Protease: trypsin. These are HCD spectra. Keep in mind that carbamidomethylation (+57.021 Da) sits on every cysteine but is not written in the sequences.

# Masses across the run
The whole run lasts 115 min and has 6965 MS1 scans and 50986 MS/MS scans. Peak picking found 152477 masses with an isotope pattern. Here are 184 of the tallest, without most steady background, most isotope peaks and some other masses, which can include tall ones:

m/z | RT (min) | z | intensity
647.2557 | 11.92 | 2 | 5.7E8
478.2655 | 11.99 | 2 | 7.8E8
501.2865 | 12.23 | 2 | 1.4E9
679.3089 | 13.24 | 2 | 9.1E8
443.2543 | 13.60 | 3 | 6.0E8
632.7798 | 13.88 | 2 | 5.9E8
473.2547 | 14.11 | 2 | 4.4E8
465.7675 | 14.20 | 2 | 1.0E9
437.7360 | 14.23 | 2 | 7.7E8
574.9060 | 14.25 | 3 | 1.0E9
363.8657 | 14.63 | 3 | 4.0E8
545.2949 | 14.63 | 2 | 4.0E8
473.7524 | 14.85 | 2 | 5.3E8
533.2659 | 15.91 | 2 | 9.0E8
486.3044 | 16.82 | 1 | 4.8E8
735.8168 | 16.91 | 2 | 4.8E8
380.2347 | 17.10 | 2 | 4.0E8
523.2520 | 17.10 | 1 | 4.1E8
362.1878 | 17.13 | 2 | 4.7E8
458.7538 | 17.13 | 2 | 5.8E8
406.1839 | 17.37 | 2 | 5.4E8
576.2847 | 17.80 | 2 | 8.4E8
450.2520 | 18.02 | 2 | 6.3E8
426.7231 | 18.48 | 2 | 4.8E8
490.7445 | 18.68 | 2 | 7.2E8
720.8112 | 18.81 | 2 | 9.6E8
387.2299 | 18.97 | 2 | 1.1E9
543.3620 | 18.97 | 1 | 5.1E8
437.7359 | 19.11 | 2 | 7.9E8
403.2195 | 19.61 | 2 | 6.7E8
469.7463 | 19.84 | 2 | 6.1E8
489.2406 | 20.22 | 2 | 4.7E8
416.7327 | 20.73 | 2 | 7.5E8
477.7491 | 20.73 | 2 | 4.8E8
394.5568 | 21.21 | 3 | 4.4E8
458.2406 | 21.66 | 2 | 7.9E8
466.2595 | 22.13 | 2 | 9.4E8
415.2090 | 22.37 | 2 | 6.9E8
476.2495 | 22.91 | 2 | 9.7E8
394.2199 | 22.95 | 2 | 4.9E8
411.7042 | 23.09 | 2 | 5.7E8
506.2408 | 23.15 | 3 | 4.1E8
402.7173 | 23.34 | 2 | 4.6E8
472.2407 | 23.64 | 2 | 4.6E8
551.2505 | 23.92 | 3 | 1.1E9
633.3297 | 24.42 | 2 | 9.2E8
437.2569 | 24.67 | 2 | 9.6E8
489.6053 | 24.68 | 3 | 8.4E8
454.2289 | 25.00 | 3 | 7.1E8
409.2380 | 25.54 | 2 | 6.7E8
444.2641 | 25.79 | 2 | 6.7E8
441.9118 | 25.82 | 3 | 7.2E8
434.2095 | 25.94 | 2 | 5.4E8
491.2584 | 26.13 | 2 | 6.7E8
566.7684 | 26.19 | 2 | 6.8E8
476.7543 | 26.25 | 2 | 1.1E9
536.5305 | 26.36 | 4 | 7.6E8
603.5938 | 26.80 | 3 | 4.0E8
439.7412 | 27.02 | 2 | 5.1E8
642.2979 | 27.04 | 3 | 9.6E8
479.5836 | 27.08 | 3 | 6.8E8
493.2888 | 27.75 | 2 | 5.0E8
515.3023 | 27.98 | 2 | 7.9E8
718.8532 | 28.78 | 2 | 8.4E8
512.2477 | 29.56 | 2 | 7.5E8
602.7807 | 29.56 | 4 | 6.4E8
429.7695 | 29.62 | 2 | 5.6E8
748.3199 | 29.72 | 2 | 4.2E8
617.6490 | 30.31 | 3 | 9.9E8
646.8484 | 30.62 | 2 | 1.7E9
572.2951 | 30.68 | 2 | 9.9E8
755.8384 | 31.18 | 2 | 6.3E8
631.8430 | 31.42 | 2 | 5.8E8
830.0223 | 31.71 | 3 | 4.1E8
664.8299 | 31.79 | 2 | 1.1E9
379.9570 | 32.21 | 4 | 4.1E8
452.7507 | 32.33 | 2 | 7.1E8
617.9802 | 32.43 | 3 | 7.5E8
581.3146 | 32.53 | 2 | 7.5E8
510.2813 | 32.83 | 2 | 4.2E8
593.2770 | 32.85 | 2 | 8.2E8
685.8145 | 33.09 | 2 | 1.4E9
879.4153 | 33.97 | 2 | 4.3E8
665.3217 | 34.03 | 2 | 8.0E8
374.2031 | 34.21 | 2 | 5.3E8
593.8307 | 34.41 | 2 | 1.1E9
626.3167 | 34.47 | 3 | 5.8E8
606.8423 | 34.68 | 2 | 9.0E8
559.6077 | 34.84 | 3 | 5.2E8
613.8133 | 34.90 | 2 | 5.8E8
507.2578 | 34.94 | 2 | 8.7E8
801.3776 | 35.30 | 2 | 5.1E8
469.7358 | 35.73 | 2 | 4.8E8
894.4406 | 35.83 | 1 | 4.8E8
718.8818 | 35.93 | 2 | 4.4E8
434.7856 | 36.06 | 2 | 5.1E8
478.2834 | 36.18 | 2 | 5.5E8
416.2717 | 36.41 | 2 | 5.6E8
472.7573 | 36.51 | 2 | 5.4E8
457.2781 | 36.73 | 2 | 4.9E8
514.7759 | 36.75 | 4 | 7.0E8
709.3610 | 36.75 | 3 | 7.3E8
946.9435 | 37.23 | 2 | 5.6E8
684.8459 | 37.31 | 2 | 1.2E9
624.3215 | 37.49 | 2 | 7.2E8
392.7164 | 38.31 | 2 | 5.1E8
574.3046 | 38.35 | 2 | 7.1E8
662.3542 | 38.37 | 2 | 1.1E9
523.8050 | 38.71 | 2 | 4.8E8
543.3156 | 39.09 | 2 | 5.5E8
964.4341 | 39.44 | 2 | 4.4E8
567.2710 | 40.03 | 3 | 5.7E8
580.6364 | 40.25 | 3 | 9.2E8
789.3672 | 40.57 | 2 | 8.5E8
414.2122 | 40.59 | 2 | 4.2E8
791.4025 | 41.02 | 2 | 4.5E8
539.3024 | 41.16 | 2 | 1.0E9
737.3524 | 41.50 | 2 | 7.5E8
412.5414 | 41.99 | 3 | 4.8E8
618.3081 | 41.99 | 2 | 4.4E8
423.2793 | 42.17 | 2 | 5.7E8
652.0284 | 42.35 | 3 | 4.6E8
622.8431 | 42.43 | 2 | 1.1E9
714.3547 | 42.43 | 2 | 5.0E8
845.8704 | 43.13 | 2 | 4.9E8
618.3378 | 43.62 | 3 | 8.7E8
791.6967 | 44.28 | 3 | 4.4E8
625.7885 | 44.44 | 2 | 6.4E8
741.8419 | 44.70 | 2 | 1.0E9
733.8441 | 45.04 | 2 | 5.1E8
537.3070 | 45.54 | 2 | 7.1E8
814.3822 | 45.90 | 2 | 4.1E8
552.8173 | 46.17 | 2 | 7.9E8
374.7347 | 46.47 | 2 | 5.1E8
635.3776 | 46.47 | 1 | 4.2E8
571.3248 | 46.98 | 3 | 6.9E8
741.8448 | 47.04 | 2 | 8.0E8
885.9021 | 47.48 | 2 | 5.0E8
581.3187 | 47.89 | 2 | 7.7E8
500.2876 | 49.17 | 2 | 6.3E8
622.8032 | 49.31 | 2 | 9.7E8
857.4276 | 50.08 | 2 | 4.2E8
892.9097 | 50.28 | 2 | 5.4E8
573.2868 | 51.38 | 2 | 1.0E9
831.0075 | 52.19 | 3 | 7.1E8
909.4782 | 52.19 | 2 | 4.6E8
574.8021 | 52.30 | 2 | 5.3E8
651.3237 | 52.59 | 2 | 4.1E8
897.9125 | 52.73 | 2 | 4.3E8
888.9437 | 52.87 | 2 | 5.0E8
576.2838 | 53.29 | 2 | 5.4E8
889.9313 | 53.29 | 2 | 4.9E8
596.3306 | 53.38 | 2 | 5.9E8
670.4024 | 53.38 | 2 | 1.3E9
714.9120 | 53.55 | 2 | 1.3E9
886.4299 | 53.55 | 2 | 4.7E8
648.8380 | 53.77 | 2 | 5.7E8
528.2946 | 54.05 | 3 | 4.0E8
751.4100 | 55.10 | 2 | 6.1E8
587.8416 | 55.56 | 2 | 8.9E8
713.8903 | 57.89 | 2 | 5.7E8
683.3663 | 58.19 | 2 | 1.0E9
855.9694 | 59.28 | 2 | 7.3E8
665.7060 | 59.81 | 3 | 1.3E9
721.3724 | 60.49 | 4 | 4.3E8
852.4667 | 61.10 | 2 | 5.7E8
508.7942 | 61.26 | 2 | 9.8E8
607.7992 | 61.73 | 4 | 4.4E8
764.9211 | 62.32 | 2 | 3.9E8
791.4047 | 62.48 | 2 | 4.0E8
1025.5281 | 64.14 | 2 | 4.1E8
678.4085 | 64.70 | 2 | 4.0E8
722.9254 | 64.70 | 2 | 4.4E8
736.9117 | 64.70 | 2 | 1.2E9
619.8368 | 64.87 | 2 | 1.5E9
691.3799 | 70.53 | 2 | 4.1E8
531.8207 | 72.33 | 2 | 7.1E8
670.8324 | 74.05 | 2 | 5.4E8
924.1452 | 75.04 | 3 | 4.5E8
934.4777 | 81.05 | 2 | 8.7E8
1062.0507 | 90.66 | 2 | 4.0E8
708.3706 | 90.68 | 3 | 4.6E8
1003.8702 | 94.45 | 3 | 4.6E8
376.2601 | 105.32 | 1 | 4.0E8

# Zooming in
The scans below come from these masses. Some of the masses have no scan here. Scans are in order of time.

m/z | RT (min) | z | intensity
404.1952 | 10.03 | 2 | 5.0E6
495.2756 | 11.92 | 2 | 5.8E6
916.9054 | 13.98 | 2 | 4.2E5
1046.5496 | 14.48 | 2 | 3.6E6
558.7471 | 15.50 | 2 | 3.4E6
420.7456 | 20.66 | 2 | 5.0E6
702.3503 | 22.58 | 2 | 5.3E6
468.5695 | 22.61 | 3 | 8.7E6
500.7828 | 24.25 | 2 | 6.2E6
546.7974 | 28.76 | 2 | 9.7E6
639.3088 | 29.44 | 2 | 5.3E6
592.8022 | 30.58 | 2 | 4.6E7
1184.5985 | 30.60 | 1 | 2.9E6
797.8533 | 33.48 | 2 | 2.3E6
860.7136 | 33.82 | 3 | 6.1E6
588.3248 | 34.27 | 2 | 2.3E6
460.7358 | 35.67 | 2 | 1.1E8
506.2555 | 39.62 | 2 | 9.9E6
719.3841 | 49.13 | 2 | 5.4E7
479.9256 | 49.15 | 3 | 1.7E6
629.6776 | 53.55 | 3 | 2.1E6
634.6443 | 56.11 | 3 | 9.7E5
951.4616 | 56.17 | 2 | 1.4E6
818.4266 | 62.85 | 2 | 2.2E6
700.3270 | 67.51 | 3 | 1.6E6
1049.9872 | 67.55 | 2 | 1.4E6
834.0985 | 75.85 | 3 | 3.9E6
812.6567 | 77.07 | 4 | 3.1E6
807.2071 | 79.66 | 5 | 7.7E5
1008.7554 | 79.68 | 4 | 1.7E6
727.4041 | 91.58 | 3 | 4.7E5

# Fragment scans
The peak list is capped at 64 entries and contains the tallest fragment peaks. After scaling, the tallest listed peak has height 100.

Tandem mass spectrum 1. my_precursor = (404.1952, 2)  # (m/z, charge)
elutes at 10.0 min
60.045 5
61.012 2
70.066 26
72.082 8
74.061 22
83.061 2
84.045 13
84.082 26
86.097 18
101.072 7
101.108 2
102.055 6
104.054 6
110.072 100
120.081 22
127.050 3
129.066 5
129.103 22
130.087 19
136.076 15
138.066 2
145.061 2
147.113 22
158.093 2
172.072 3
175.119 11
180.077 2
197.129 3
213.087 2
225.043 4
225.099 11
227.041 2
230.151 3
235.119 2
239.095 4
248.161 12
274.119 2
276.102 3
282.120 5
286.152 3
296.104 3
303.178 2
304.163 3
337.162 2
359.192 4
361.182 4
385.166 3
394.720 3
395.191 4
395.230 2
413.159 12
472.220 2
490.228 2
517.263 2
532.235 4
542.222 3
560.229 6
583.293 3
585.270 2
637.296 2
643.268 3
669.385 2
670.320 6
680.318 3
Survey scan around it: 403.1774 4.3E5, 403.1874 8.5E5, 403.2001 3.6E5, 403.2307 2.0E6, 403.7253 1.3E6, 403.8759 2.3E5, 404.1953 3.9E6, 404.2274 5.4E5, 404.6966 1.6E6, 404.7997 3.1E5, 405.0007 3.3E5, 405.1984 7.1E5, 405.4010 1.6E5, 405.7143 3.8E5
Likeliest peptide: HSGMFTK (high)
Peak identities:
60.045  immonium S
74.061  immonium T
84.082  immonium K-NH3
101.108  immonium K
104.054  immonium M
110.072  immonium H
120.081  immonium F
127.050  internal SG-H2O
129.103  y1-H2O
130.087  y1-NH3
145.061  internal SG
147.113  y1
225.099  b2
230.151  y2-H2O
248.161  y2
276.102  internal SGM
282.120  b3
385.166  a4
395.191  prec-H2O 2+
395.230  y3
413.159  b4
532.235  a5
542.222  b5-H2O
560.229  b5
583.293  y5
643.268  b6-H2O
670.320  y6

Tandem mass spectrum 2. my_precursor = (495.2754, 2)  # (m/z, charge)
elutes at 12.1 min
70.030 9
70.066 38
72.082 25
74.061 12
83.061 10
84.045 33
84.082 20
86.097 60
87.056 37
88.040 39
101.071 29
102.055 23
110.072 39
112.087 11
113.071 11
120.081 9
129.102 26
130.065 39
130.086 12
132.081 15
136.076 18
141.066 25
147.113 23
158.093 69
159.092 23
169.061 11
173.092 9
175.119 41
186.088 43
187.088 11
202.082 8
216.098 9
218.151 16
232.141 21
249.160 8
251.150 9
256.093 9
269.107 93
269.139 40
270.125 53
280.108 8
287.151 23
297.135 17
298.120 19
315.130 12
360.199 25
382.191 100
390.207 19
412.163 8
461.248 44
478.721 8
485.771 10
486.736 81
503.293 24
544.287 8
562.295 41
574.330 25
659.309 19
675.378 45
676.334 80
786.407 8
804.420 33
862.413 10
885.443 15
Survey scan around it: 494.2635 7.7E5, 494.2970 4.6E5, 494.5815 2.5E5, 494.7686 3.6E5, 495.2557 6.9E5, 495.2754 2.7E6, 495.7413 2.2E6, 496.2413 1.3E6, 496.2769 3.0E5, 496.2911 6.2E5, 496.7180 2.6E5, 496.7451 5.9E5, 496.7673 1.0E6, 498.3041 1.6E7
Likeliest peptide: NSITLAWGK (fairly high)
Peak identities:
74.061  immonium T
84.082  immonium K-NH3
86.097  immonium L/I
87.056  a1
129.102  y1-H2O
130.086  y1-NH3
147.113  y1
159.092  immonium W
202.082  b2
390.207  y3
461.248  y4
574.330  y5
675.378  y6
786.407  b7

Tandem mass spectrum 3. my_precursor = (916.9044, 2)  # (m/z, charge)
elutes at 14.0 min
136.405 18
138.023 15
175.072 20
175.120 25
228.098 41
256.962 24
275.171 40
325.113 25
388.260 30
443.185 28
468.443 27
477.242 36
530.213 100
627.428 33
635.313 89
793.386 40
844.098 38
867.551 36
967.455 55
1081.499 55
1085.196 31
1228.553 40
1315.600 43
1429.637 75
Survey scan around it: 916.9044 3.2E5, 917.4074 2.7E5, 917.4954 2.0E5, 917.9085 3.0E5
Likeliest peptide: SSASAGGSFNSSSASASQSR (high)
Peak identities:
175.072  b2
175.120  y1
228.098  b3-H2O
443.185  b6-H2O
477.242  y4
635.313  y6
793.386  y8
967.455  y10
1081.499  y11
1228.553  y12
1315.600  y13
1429.637  y15

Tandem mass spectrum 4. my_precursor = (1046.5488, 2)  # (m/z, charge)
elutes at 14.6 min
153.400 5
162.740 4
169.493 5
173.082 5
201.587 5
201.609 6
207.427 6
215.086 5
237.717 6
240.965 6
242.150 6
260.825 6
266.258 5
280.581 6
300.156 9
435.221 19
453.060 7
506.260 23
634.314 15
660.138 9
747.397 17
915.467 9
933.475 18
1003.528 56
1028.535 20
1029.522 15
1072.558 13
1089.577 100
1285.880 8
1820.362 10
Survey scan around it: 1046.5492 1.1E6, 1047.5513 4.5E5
Likeliest peptide: EVGAEFQKRLGELQASSGGK as its M+1 isotope (fairly high)
Peak identities:
300.156  internal LGE
435.221  y5
506.260  y6
634.314  y7
747.397  y8
915.467  y10-H2O
933.475  y10
1028.535  b9-NH3
1029.522  y11-NH3

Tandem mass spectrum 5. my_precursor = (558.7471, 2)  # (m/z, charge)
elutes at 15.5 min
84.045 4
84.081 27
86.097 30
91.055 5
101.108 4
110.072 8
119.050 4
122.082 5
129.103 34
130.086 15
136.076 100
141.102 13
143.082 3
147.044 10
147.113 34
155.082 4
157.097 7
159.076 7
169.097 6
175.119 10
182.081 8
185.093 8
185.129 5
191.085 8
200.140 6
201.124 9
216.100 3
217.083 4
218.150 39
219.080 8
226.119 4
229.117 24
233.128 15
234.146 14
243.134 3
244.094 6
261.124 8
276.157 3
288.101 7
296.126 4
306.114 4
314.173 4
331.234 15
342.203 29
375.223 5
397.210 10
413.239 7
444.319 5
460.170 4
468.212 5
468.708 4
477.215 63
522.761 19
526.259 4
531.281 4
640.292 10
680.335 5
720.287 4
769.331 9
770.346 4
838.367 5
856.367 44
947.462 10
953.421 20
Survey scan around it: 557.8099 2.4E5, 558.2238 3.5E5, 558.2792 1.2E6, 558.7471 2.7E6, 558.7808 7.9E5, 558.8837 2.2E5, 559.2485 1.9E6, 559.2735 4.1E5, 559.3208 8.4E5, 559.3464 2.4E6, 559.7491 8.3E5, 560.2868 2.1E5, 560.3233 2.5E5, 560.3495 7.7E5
Likeliest peptide: YPSENEYSK (high)
Peak identities:
84.045  immonium E-H2O
84.081  immonium K-NH3
101.108  immonium K
129.103  y1-H2O
130.086  y1-NH3
136.076  immonium Y
147.113  y1
157.097  internal PS-CO
185.093  internal PS
216.100  internal EN-CO
217.083  internal SE
233.128  a2
234.146  y2
244.094  internal EN
261.124  b2
397.210  y3
460.170  internal SENE
468.212  y8-H2O 2+
468.708  y8-NH3 2+
477.215  y8 2+
526.259  y4
640.292  y5
720.287  b6
769.331  y6
838.367  y7-H2O
856.367  y7
953.421  y8

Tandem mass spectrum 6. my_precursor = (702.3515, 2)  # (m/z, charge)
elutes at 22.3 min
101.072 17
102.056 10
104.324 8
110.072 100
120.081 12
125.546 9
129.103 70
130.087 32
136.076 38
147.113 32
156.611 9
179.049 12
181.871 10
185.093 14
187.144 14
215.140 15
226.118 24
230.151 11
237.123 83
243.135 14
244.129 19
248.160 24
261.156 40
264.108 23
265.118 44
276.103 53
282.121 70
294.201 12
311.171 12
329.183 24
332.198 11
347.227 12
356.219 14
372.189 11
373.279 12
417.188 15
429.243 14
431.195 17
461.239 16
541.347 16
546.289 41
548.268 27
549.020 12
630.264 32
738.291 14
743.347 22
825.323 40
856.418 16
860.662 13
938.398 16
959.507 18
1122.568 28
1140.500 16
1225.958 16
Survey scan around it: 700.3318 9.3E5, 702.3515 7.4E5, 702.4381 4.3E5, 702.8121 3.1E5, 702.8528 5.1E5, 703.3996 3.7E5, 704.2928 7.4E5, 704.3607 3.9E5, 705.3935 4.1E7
Likeliest peptide: SGHYNALLSAENK (high)
Peak identities:
102.056  immonium E
110.072  immonium H
129.103  y1-H2O
130.087  y1-NH3
136.076  immonium Y
147.113  y1
244.129  y2-NH3
261.156  y2
264.108  b3-H2O
282.121  b3
372.189  y3-H2O
461.239  y4
548.268  y5
630.264  b6
743.347  b7
856.418  b8
959.507  y9
1122.568  y10

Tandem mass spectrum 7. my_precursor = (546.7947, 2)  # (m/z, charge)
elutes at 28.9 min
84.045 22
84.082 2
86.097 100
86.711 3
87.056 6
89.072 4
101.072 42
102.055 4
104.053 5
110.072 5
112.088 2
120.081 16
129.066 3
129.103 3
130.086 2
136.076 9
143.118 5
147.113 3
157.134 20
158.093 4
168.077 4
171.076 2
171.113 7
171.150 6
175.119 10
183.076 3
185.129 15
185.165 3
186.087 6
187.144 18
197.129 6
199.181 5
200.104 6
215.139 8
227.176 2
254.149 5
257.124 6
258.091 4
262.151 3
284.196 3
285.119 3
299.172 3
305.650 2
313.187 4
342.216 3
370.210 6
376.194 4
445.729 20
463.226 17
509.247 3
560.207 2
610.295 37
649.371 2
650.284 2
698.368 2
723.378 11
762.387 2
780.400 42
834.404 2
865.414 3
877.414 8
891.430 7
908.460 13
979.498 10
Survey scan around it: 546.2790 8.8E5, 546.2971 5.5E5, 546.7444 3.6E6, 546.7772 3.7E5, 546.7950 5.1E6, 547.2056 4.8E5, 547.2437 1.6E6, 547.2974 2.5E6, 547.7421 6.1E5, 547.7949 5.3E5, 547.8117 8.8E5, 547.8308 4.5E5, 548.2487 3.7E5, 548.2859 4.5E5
Likeliest peptide: IAQGIFSNSR (high)
Peak identities:
84.045  immonium Q-NH3
86.097  immonium L/I
87.056  immonium N
101.072  immonium Q
112.088  immonium R-NH3
120.081  immonium F
143.118  internal GI-CO
157.134  a2
158.093  y1-NH3
171.113  internal GI
175.119  y1
185.129  b2
186.087  internal QG
200.104  internal AQ
257.124  internal AQG
262.151  y2
299.172  internal QGI
305.650  y5 2+
313.187  b3
342.216  a4
370.210  b4
376.194  y3
445.729  y8-H2O 2+
463.226  y4
610.295  y5
723.378  y6
762.387  y7-H2O
780.400  y7
891.430  y8-NH3
908.460  y8
979.498  y9

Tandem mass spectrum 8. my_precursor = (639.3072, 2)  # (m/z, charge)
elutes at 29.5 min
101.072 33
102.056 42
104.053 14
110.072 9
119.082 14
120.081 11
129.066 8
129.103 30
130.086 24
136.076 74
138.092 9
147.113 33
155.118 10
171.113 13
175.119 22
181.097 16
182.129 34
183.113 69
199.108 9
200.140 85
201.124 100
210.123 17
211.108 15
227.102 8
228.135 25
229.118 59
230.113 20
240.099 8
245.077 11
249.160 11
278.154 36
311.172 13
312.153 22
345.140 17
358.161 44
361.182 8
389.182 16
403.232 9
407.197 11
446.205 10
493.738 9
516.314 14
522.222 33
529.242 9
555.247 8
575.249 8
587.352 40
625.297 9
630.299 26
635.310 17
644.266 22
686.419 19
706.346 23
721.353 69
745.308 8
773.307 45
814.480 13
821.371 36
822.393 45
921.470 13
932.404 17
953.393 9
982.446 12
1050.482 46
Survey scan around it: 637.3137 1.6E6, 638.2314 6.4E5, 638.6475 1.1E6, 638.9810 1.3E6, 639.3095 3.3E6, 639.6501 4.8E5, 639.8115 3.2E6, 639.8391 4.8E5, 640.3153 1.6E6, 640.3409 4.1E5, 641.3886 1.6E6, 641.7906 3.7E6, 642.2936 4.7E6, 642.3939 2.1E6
Likeliest peptide: QVTQDAIDEMK (high)
Peak identities:
101.072  a1
102.056  immonium E
104.053  immonium M
129.103  y1-H2O
130.086  y1-NH3
147.113  y1
200.140  a2
210.123  b2-H2O
211.108  b2-NH3
228.135  b2
278.154  y2
311.172  b3-H2O
312.153  b3-NH3
345.140  internal TQD
358.161  internal IDE
389.182  y3-H2O
407.197  y3
522.222  y4
555.247  b5-NH3
625.297  b6-H2O
630.299  prec-H2O 2+
635.310  y5
706.346  y6
821.371  y7
932.404  y8-NH3
982.446  b9-H2O
1050.482  y9
Probable second peptide in the scan: REQDDEPTEQVAIVER (3+), giving y1 175.119, y3 403.232, y4 516.314, y5 587.352, b5 644.266, y6 686.419, b6 773.307, y7 814.480

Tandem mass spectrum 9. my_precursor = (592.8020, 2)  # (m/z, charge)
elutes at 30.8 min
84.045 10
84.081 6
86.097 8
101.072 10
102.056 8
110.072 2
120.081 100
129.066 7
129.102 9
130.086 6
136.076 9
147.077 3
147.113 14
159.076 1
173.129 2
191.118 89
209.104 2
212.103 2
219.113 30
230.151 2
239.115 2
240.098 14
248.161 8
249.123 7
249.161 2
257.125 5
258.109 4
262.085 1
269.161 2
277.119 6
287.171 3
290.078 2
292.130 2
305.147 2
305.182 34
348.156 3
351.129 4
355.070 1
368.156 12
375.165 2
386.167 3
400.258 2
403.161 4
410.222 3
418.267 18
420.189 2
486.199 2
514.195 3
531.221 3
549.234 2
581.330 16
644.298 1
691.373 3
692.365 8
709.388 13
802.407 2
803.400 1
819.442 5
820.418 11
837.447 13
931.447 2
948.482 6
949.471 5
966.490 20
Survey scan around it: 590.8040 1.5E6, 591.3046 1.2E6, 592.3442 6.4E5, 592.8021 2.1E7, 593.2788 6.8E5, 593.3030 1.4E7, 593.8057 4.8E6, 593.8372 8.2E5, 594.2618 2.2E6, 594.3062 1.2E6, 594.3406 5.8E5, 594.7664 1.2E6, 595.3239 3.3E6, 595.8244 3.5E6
Likeliest peptide: AFEQQYLGTK (high)
Peak identities:
84.045  immonium E-H2O
84.081  immonium K-NH3
86.097  immonium L/I
101.072  immonium Q
102.056  immonium E
120.081  immonium F
129.102  y1-H2O
130.086  y1-NH3
136.076  immonium Y
147.113  y1
159.076  internal GT
191.118  a2
219.113  b2
230.151  y2-H2O
240.098  internal EQ-H2O
248.161  y2
249.123  internal FE-CO
257.125  internal QQ
258.109  internal EQ
277.119  internal FE
287.171  y3-H2O
292.130  internal QY
305.182  y3
348.156  b3
368.156  internal EQQ-H2O
386.167  internal EQQ
400.258  y4-H2O
410.222  y7-H2O 2+
418.267  y4
420.189  internal QQY
549.234  internal EQQY
581.330  y5
691.373  y6-H2O
692.365  y6-NH3
709.388  y6
819.442  y7-H2O
820.418  y7-NH3
837.447  y7
948.482  y8-H2O
949.471  y8-NH3
966.490  y8

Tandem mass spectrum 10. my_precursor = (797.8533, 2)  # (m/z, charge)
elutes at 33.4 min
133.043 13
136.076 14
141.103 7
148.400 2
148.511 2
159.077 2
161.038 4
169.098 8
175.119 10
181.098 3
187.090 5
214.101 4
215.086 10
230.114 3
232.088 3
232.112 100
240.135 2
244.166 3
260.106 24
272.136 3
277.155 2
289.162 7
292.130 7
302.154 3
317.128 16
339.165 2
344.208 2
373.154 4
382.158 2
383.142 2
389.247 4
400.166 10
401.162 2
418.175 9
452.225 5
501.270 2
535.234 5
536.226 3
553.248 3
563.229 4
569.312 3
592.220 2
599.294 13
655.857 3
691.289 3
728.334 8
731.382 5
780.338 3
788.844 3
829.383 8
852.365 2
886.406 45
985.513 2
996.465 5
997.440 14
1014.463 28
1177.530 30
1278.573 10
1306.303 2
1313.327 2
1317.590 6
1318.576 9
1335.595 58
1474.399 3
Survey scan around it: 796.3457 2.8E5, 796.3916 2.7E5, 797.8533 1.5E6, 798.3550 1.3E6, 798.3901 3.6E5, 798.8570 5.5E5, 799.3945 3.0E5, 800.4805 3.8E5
Likeliest peptide: CVGTYQGTEFYNR (high)
Peak identities:
133.043  a1
136.076  immonium Y
159.077  internal GT
175.119  y1
232.112  a2
260.106  b2
272.136  y2-NH3
289.162  y2
292.130  internal YQ
317.128  b3
400.166  b4-H2O
418.175  b4
452.225  y3
563.229  b5-H2O
599.294  y4
691.289  b6-H2O
728.334  y5
788.844  prec-H2O 2+
829.383  y6
886.406  y7
997.440  y8-NH3
1014.463  y8
1177.530  y9
1278.573  y10
1317.590  y11-H2O
1318.576  y11-NH3
1335.595  y11

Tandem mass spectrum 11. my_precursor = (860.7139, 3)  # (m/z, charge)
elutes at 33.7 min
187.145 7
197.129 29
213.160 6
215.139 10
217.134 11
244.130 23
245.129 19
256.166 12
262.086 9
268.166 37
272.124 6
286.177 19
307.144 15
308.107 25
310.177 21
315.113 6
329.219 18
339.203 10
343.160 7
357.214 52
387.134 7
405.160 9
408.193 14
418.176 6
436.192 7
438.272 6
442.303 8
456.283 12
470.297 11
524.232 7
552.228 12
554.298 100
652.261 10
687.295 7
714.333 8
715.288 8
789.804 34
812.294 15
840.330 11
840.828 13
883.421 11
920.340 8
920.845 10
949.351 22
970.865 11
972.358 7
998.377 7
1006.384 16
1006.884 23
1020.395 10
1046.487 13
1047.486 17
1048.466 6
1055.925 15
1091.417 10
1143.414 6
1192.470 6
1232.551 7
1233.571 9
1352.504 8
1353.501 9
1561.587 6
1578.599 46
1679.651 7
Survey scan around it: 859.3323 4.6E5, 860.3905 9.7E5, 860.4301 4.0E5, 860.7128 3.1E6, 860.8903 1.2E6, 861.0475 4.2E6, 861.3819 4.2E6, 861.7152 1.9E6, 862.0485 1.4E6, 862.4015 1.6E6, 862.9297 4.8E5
Likeliest peptide: LTAAIVATCTPECTAAHCTDECK (high)
Peak identities:
187.145  a2
197.129  b2-H2O
213.160  internal IV
215.139  b2
244.130  internal TAA
256.166  internal AAI
262.086  internal TC
268.166  b3-H2O
286.177  b3
307.144  y2
329.219  a4
339.203  b4-H2O
357.214  b4
387.134  internal PEC
418.176  y3-H2O
442.303  a5
470.297  b5
652.261  y5
789.804  y13 2+
812.294  y6
840.330  y14 2+
840.828  y14 2+ M+1
920.340  y15 2+
920.845  y15 2+ M+1
949.351  y7
970.865  y16 2+
1006.384  y17 2+
1006.884  y17 2+ M+1
1020.395  y8
1055.925  y18 2+
1091.417  y9
1192.470  y10
1352.504  y11
1353.501  y11 M+1
1578.599  y13
1679.651  y14

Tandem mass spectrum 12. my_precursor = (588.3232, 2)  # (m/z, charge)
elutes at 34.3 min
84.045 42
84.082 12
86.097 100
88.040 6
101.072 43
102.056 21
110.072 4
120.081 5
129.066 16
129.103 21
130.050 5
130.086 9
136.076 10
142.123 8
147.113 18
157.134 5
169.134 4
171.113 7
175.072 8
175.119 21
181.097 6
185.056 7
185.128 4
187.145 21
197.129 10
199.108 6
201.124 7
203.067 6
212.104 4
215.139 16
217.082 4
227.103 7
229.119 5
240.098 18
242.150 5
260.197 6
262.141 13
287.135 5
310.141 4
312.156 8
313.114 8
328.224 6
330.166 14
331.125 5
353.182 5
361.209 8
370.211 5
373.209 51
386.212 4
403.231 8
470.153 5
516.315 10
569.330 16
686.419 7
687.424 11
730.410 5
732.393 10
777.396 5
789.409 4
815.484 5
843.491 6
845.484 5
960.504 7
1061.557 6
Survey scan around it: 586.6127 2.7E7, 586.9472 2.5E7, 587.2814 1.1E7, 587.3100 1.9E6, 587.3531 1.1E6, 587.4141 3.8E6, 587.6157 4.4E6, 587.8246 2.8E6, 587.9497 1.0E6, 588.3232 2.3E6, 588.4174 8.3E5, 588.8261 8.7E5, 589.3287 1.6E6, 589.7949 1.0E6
Likeliest peptide: ITDIYPVPEK as its M+1 isotope (high)
Peak identities:
84.045  immonium E-H2O
84.082  immonium K-NH3
86.097  immonium L/I
88.040  immonium D
102.056  immonium E
129.103  y1-H2O
130.086  y1-NH3
136.076  immonium Y
147.113  y1
187.145  a2
197.129  b2-H2O
199.108  internal PE-CO
201.124  internal DI-CO
215.139  b2
217.082  internal TD
227.103  internal PE
229.119  internal DI
312.156  b3-H2O
330.166  b3
373.209  y3
569.330  y5
732.393  y6
845.484  y7
960.504  y8
1061.557  y9

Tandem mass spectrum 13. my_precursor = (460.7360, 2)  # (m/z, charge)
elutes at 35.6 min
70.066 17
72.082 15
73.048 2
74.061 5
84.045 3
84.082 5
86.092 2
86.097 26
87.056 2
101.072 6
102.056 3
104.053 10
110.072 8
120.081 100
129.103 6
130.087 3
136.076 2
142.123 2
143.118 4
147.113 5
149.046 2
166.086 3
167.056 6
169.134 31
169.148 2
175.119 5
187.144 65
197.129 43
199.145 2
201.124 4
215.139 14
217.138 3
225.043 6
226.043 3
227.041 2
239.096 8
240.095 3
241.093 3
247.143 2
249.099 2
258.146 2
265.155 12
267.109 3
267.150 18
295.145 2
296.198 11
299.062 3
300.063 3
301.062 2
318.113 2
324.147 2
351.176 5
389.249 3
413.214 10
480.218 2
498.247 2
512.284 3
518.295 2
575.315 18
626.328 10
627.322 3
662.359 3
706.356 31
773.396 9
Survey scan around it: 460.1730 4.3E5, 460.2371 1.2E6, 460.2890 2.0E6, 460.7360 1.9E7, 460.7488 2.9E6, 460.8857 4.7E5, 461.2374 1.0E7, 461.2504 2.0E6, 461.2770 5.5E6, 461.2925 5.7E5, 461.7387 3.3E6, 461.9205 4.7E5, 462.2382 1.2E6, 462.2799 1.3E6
Likeliest peptide: FFNVHEK (medium)
Peak identities:
72.082  immonium V
84.045  immonium E-H2O
84.082  immonium K-NH3
87.056  immonium N
102.056  immonium E
110.072  immonium H
120.081  immonium F
129.103  y1-H2O
130.087  y1-NH3
147.113  y1
258.146  y2-H2O
267.150  a2
295.145  b2
351.176  internal NVH
413.214  y3
480.218  internal NVHE
498.247  internal FNVH
512.284  y4
626.328  y5
773.396  y6

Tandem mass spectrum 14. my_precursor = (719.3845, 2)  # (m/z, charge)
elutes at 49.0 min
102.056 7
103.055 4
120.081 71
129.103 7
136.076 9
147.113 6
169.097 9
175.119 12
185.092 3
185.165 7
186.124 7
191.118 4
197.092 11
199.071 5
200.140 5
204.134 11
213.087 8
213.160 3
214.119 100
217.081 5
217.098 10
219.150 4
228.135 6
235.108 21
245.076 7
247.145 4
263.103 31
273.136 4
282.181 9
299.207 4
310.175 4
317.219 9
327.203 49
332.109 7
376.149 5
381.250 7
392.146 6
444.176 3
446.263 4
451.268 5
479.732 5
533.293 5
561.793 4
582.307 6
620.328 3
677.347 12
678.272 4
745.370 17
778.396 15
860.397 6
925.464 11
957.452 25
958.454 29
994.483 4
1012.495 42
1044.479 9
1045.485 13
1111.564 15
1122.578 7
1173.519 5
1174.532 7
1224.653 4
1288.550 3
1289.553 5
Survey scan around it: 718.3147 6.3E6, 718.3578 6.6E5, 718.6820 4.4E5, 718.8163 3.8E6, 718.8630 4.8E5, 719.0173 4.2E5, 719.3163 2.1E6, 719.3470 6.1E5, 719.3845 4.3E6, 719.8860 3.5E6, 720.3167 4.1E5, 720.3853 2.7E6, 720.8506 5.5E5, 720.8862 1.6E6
Likeliest peptide: VNLVSFTGSSEIGK (high)
Peak identities:
102.056  immonium E
120.081  immonium F
129.103  y1-H2O
147.113  y1
185.165  internal LV-CO
186.124  a2
197.092  b2-NH3
199.071  internal SE-H2O
200.140  internal NL-CO
204.134  y2
213.160  internal LV
214.119  b2
217.081  internal SE
217.098  internal SF-H2O
228.135  internal NL
235.108  internal SF
299.207  a3
310.175  b3-NH3
317.219  y3
327.203  b3
446.263  y4
533.293  y5
620.328  y6
677.347  y7
778.396  y8
925.464  y9
994.483  y10-H2O
1012.495  y10
1111.564  y11
1224.653  y12
Probable second peptide in the scan: FDESPDYMYLR (2+), giving y1 175.119, b2 263.103, b3 392.146, y3 451.268, y4 582.307, y5 745.370, y6 860.397, y7 957.452, y8 1044.479, y9 1173.519, y10 1288.550

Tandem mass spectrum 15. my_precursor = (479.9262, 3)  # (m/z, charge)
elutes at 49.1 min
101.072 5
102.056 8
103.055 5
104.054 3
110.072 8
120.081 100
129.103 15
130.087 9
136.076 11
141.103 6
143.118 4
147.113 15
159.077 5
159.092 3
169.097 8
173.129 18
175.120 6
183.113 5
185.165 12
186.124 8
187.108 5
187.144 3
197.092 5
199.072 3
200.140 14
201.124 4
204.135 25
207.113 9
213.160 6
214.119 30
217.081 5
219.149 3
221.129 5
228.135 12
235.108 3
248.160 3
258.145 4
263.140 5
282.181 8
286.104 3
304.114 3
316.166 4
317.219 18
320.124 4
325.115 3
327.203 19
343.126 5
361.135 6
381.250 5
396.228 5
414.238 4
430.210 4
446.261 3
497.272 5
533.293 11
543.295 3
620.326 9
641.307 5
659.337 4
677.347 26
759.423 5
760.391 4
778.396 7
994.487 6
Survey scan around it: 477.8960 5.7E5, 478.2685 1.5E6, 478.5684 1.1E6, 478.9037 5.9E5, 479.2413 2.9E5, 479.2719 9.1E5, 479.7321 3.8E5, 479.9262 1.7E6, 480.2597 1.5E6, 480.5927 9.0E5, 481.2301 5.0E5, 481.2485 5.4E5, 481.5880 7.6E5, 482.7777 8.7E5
The same neutral mass as scan 14, in a different charge state and at about the same time. Shared peaks include that scan's y1, y2, y3, y4, y5, y6, y7 and y8.
Likeliest peptide: VNLVSFTGSSEIGK (high)
Peak identities:
102.056  immonium E
120.081  immonium F
129.103  y1-H2O
130.087  y1-NH3
147.113  y1
159.077  internal TG
185.165  internal LV-CO
186.124  a2
187.108  y2-NH3
197.092  b2-NH3
199.072  internal SE-H2O
200.140  internal NL-CO
204.135  y2
207.113  internal SF-CO
213.160  internal LV
214.119  b2
217.081  internal SE
228.135  internal NL
235.108  internal SF
258.145  y5-H2O 2+
286.104  internal SSE-H2O
304.114  internal SSE
317.219  y3
327.203  b3
361.135  internal GSSE
414.238  internal NLVS
446.261  y4
533.293  y5
620.326  y6
659.337  y7-H2O
677.347  y7
760.391  y8-H2O
778.396  y8
994.487  y10-H2O

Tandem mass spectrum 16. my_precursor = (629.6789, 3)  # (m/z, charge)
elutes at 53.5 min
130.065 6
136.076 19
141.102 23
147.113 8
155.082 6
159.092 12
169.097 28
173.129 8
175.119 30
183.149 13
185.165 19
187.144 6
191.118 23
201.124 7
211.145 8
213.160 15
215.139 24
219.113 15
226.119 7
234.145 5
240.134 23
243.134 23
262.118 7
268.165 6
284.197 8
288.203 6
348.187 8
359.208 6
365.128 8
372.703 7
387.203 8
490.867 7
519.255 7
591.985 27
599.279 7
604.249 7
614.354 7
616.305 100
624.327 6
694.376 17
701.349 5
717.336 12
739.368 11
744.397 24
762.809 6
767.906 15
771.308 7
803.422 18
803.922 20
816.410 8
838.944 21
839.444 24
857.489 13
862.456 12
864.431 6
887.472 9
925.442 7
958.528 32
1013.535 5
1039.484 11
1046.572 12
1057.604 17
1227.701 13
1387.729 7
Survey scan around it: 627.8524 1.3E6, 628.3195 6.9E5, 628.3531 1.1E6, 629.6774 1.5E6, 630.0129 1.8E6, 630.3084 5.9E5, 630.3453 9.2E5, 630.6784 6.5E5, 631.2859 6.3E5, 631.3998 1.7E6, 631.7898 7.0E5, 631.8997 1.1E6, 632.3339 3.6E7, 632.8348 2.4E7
Likeliest peptide: IPAAFCGLVTLKPTQDR (high)
Peak identities:
141.102  internal PA-CO
169.097  internal PA
173.129  internal VT-CO
175.119  y1
183.149  a2
185.165  internal LV-CO
187.144  internal TL-CO
191.118  internal AF-CO
201.124  internal VT
211.145  b2
213.160  internal LV
215.139  internal TL
219.113  internal AF
240.134  internal PAA
365.128  internal FCG
372.703  y6 2+
387.203  internal PAAF
519.255  y4
591.985  y16 3+
599.279  y5-NH3
614.354  y11 2+
616.305  y5
694.376  y12 2+
717.336  b7
744.397  y6
767.906  y13 2+
803.422  y14 2+
803.922  y14 2+ M+1
838.944  y15 2+
839.444  y15 2+ M+1
857.489  y7
887.472  y16 2+
958.528  y8
1057.604  y9
1227.701  y11
1387.729  y12

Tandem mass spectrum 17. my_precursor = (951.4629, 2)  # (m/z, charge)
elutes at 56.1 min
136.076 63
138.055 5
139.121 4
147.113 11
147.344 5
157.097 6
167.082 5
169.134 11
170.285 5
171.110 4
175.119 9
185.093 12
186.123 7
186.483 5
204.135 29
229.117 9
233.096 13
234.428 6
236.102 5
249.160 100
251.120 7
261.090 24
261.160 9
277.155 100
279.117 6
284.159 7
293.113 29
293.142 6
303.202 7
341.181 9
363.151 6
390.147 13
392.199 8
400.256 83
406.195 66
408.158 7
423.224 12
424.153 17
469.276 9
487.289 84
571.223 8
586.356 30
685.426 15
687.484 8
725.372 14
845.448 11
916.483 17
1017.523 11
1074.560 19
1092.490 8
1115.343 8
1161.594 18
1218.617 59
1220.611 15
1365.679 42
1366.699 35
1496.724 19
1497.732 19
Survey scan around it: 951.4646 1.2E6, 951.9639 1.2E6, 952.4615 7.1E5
Likeliest peptide: LYEMFGSGTACVVSPVGK (high)
Peak identities:
136.076  immonium Y
147.113  y1
157.097  internal VG
167.082  internal SP-H2O
185.093  internal SP
186.123  y2-H2O
204.135  y2
233.096  internal EM-CO
249.160  a2
251.120  internal MF-CO
261.090  internal EM
277.155  b2
279.117  internal MF
284.159  internal VSP
293.113  internal YE
303.202  y3
341.181  internal SPVG
390.147  internal GTAC
400.256  y4
406.195  b3
408.158  internal EMF
424.153  internal YEM
469.276  y5-H2O
487.289  y5
571.223  internal YEMF
586.356  y6
685.426  y7
845.448  y8
916.483  y9
1017.523  y10
1074.560  y11
1161.594  y12
1218.617  y13
1365.679  y14
1496.724  y15
1497.732  y15 M+1

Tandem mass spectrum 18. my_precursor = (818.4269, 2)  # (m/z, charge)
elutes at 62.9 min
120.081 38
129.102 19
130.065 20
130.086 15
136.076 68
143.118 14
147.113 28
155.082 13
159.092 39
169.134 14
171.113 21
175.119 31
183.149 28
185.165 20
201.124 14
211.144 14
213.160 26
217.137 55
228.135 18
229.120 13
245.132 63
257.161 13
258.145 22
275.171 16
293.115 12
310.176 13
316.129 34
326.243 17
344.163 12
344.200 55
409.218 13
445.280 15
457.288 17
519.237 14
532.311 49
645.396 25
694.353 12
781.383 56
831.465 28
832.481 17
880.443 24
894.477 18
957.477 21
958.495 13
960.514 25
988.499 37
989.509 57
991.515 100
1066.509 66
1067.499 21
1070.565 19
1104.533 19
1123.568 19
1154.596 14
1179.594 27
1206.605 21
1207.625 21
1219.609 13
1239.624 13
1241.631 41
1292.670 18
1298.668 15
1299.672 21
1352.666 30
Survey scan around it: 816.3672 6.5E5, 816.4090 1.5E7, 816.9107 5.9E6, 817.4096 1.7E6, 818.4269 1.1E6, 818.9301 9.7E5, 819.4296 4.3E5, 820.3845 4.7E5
Likeliest peptide: LGLGGDYEWISAVQK (high)
Peak identities:
129.102  y1-H2O
130.086  y1-NH3
136.076  immonium Y
143.118  a2
147.113  y1
159.092  immonium W
171.113  b2
228.135  internal GLG
257.161  y2-H2O
258.145  y2-NH3
275.171  y2
445.280  y4
532.311  y5
645.396  y6
831.465  y7
960.514  y8
1104.533  b10
1123.568  y9
1352.666  y12

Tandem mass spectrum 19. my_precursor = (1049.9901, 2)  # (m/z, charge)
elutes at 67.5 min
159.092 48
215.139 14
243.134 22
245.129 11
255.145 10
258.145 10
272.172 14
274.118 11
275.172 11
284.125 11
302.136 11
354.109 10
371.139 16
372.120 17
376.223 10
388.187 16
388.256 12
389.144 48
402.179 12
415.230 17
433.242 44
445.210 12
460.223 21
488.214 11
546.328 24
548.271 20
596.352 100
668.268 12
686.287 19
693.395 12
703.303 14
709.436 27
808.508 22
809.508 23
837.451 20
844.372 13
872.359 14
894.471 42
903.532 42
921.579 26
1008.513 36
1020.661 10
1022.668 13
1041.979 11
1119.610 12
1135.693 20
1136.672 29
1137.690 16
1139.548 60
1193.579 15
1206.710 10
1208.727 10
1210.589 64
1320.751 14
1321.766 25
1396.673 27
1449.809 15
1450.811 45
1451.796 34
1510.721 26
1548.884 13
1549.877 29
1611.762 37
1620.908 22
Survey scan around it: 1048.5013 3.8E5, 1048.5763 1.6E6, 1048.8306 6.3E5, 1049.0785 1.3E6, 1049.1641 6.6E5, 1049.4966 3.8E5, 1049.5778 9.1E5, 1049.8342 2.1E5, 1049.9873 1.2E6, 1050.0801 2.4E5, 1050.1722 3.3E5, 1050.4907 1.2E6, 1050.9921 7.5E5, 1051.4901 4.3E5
Likeliest peptide: WSDVTNWAMNGGSFLGTQK (high)
Peak identities:
159.092  immonium W
258.145  y2-NH3
274.118  b2
275.172  y2
284.125  internal SDV-H2O
302.136  internal SDV
371.139  b3-H2O
376.223  y3
389.144  b3
402.179  internal TNW
415.230  y4-H2O
433.242  y4
460.223  a4
488.214  b4
546.328  y5
686.287  b6-NH3
693.395  y6
703.303  b6
837.451  y8
872.359  b7-NH3
894.471  y9
1008.513  y10
1139.548  y11
1210.589  y12
1396.673  y13
1510.721  y14
1611.762  y15
Probable second peptide in the scan: ELYAAVENADVIVIPAGVPR (2+), giving b2 243.134, y2 272.172, b5 548.271, y6 596.352, y7 709.436, y8 808.508, y10 1020.661, y11 1135.693, y14 1449.809, y15 1548.884

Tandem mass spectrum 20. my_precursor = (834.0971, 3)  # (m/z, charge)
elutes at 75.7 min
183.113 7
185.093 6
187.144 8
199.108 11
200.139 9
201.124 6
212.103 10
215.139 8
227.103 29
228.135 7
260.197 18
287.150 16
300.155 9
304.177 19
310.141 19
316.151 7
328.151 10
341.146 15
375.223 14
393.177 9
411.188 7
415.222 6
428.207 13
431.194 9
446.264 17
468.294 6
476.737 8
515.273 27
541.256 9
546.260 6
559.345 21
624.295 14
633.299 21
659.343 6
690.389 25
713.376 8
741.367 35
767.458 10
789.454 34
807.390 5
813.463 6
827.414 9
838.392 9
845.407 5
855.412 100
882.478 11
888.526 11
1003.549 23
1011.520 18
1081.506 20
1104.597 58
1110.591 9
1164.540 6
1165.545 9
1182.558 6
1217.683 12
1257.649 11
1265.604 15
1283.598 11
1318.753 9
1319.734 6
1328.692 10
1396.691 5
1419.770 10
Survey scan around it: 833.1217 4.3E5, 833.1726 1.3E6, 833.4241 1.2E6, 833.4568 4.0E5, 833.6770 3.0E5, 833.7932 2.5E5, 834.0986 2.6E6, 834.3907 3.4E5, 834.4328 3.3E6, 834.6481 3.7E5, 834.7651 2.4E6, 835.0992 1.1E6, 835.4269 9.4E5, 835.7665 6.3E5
Likeliest peptide: FRPNPENPETTLTDVVMLADLK (high)
Peak identities:
187.144  internal TL-CO
199.108  internal PE-CO
212.103  internal PN
215.139  internal TL
227.103  internal PE
260.197  y2
287.150  b2-NH3
300.155  internal LAD
304.177  b2
310.141  internal PET-H2O
316.151  internal TDV
328.151  internal PET
341.146  internal NPE
375.223  y3
415.222  internal TDVV
428.207  b7 2+
431.194  internal MLAD
446.264  y4
476.737  b8 2+
515.273  b4
541.256  b9 2+
559.345  y5
633.299  b11-H2O 2+
690.389  y6
713.376  a6
741.367  b6
789.454  y7
827.414  a7
838.392  b7-NH3
855.412  b7
888.526  y8
1003.549  y9
1081.506  b9
1104.597  y10
1164.540  b10-H2O
1182.558  b10
1217.683  y11
1265.604  b11-H2O
1283.598  b11
1396.691  b12
1419.770  y13

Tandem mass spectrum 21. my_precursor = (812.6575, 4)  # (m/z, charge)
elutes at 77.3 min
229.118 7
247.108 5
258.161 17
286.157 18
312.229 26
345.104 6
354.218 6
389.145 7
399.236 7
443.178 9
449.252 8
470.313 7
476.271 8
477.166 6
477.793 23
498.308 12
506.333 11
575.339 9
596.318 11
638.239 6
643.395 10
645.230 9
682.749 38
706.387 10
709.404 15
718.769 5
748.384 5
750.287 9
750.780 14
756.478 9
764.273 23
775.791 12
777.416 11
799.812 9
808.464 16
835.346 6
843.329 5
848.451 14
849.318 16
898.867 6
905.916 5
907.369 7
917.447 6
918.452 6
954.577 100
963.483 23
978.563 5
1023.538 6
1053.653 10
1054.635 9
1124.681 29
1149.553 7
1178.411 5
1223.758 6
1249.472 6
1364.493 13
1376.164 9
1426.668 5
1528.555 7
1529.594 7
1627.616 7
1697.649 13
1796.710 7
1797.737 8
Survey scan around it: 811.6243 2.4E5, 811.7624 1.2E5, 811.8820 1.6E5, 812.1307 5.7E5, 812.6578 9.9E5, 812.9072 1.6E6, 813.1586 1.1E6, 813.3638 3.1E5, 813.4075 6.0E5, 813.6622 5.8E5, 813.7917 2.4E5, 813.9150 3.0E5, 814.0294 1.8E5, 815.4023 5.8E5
Likeliest peptide: VIVWPTDEMCSHGYADYVAVPTLHFLVK (fairly high)
Peak identities:
312.229  b3
443.178  internal PTDE
449.252  internal PTLH
470.313  a4
477.166  internal TDEM
477.793  y8 2+
498.308  b4
506.333  y4
596.318  internal PTLHF
643.395  y5
709.404  internal PTLHFL
756.478  y6
917.447  y24 3+
954.577  y8
1053.653  y9
1124.681  y10
1223.758  y11

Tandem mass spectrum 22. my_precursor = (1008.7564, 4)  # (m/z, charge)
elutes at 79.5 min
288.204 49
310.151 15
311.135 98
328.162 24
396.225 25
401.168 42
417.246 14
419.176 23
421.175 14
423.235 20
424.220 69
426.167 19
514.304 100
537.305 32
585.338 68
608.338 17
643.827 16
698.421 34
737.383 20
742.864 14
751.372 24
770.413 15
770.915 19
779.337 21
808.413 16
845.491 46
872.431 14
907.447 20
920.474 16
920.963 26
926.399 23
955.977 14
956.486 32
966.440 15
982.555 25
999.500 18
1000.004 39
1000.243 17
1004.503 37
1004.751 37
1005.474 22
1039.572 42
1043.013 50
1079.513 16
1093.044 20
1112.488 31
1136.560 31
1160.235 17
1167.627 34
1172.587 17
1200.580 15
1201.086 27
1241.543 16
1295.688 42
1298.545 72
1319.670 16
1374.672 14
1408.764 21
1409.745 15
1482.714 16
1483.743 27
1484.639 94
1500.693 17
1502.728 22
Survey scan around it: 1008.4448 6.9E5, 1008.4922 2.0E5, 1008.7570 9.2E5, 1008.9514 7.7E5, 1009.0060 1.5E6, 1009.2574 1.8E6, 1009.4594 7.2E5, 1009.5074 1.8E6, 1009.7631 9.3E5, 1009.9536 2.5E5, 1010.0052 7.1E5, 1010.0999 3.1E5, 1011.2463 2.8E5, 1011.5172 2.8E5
Likeliest peptide: QQALIAEIANHDSQIESVSSAANDMIQQGHFLAPEIR (high)
Peak identities:
288.204  y2
310.151  b3-H2O
311.135  b3-NH3
328.162  b3
417.246  y3
423.235  b4-H2O
424.220  b4-NH3
514.304  y4
537.305  b5-NH3
585.338  y5
608.338  b6-NH3
643.827  b12-H2O 2+
698.421  y6
737.383  b7-NH3
751.372  b14-H2O 2+
770.413  y13 2+
770.915  y13 2+ M+1
808.413  b15-NH3 2+
845.491  y7
872.431  b16-H2O 2+
920.474  y16 2+
955.977  y17 2+
956.486  y17 2+ M+1
982.555  y8
999.500  y18 2+
1000.004  y18 2+ M+1
1004.503  prec-NH3 4+
1004.751  prec-NH3 4+ M+1
1039.572  y9
1043.013  y19 2+
1136.560  y31 3+
1160.235  y32 3+
1167.627  y10
1200.580  y22 2+
1201.086  y22 2+ M+1
1295.688  y11
1374.672  b13-NH3
1408.764  y12
1502.728  b14-NH3

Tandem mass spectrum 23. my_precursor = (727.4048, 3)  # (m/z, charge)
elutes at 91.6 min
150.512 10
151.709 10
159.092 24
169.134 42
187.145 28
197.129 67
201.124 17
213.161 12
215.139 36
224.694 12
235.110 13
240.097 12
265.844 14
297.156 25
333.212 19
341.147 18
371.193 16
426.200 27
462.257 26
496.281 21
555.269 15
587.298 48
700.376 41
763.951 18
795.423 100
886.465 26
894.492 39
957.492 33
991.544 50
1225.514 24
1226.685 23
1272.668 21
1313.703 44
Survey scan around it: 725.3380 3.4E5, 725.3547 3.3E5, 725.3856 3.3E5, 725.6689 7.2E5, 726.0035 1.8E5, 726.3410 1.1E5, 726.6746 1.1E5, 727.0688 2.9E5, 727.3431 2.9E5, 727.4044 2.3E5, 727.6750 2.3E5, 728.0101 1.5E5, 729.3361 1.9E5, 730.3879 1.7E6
Likeliest peptide: ITIPAQELSGLVAWIHMATK as its M+1 isotope (fairly high)
Peak identities:
159.092  immonium W
187.145  a2
197.129  b2-H2O
215.139  b2
297.156  internal PAQ
371.193  internal QEL
426.200  internal PAQE
587.298  y5
700.376  y6
886.465  y7
957.492  y8
1226.685  y11
1313.703  y12

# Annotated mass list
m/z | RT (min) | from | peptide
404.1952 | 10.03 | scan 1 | HSGMFTK
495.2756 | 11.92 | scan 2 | NSITLAWGK
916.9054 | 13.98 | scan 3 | SSASAGGSFNSSSASASQSR
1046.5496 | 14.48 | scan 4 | EVGAEFQKRLGELQASSGGK as its M+1 isotope
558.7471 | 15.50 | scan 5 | YPSENEYSK
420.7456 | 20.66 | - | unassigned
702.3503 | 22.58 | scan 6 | SGHYNALLSAENK
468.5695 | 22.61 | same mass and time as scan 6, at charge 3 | SGHYNALLSAENK
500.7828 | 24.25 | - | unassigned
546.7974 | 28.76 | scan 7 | IAQGIFSNSR
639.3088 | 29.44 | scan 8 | QVTQDAIDEMK
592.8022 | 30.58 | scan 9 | AFEQQYLGTK
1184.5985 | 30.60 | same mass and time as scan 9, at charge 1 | AFEQQYLGTK
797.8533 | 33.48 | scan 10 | CVGTYQGTEFYNR
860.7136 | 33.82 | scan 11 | LTAAIVATCTPECTAAHCTDECK
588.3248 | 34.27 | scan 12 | ITDIYPVPEK as its M+1 isotope
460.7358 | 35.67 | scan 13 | FFNVHEK (uncertain)
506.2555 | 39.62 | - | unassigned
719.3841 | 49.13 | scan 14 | VNLVSFTGSSEIGK
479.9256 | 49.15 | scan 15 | VNLVSFTGSSEIGK
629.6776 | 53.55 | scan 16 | IPAAFCGLVTLKPTQDR
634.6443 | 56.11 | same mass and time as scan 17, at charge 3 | LYEMFGSGTACVVSPVGK
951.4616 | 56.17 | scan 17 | LYEMFGSGTACVVSPVGK
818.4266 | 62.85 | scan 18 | LGLGGDYEWISAVQK
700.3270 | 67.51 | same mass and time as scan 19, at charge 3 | WSDVTNWAMNGGSFLGTQK
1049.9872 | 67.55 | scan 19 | WSDVTNWAMNGGSFLGTQK
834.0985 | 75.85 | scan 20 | FRPNPENPETTLTDVVMLADLK
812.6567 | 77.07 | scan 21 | VIVWPTDEMCSHGYADYVAVPTLHFLVK
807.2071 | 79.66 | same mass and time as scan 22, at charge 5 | QQALIAEIANHDSQIESVSSAANDMIQQGHFLAPEIR
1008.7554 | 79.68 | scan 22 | QQALIAEIANHDSQIESVSSAANDMIQQGHFLAPEIR
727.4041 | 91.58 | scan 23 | ITIPAQELSGLVAWIHMATK as its M+1 isotope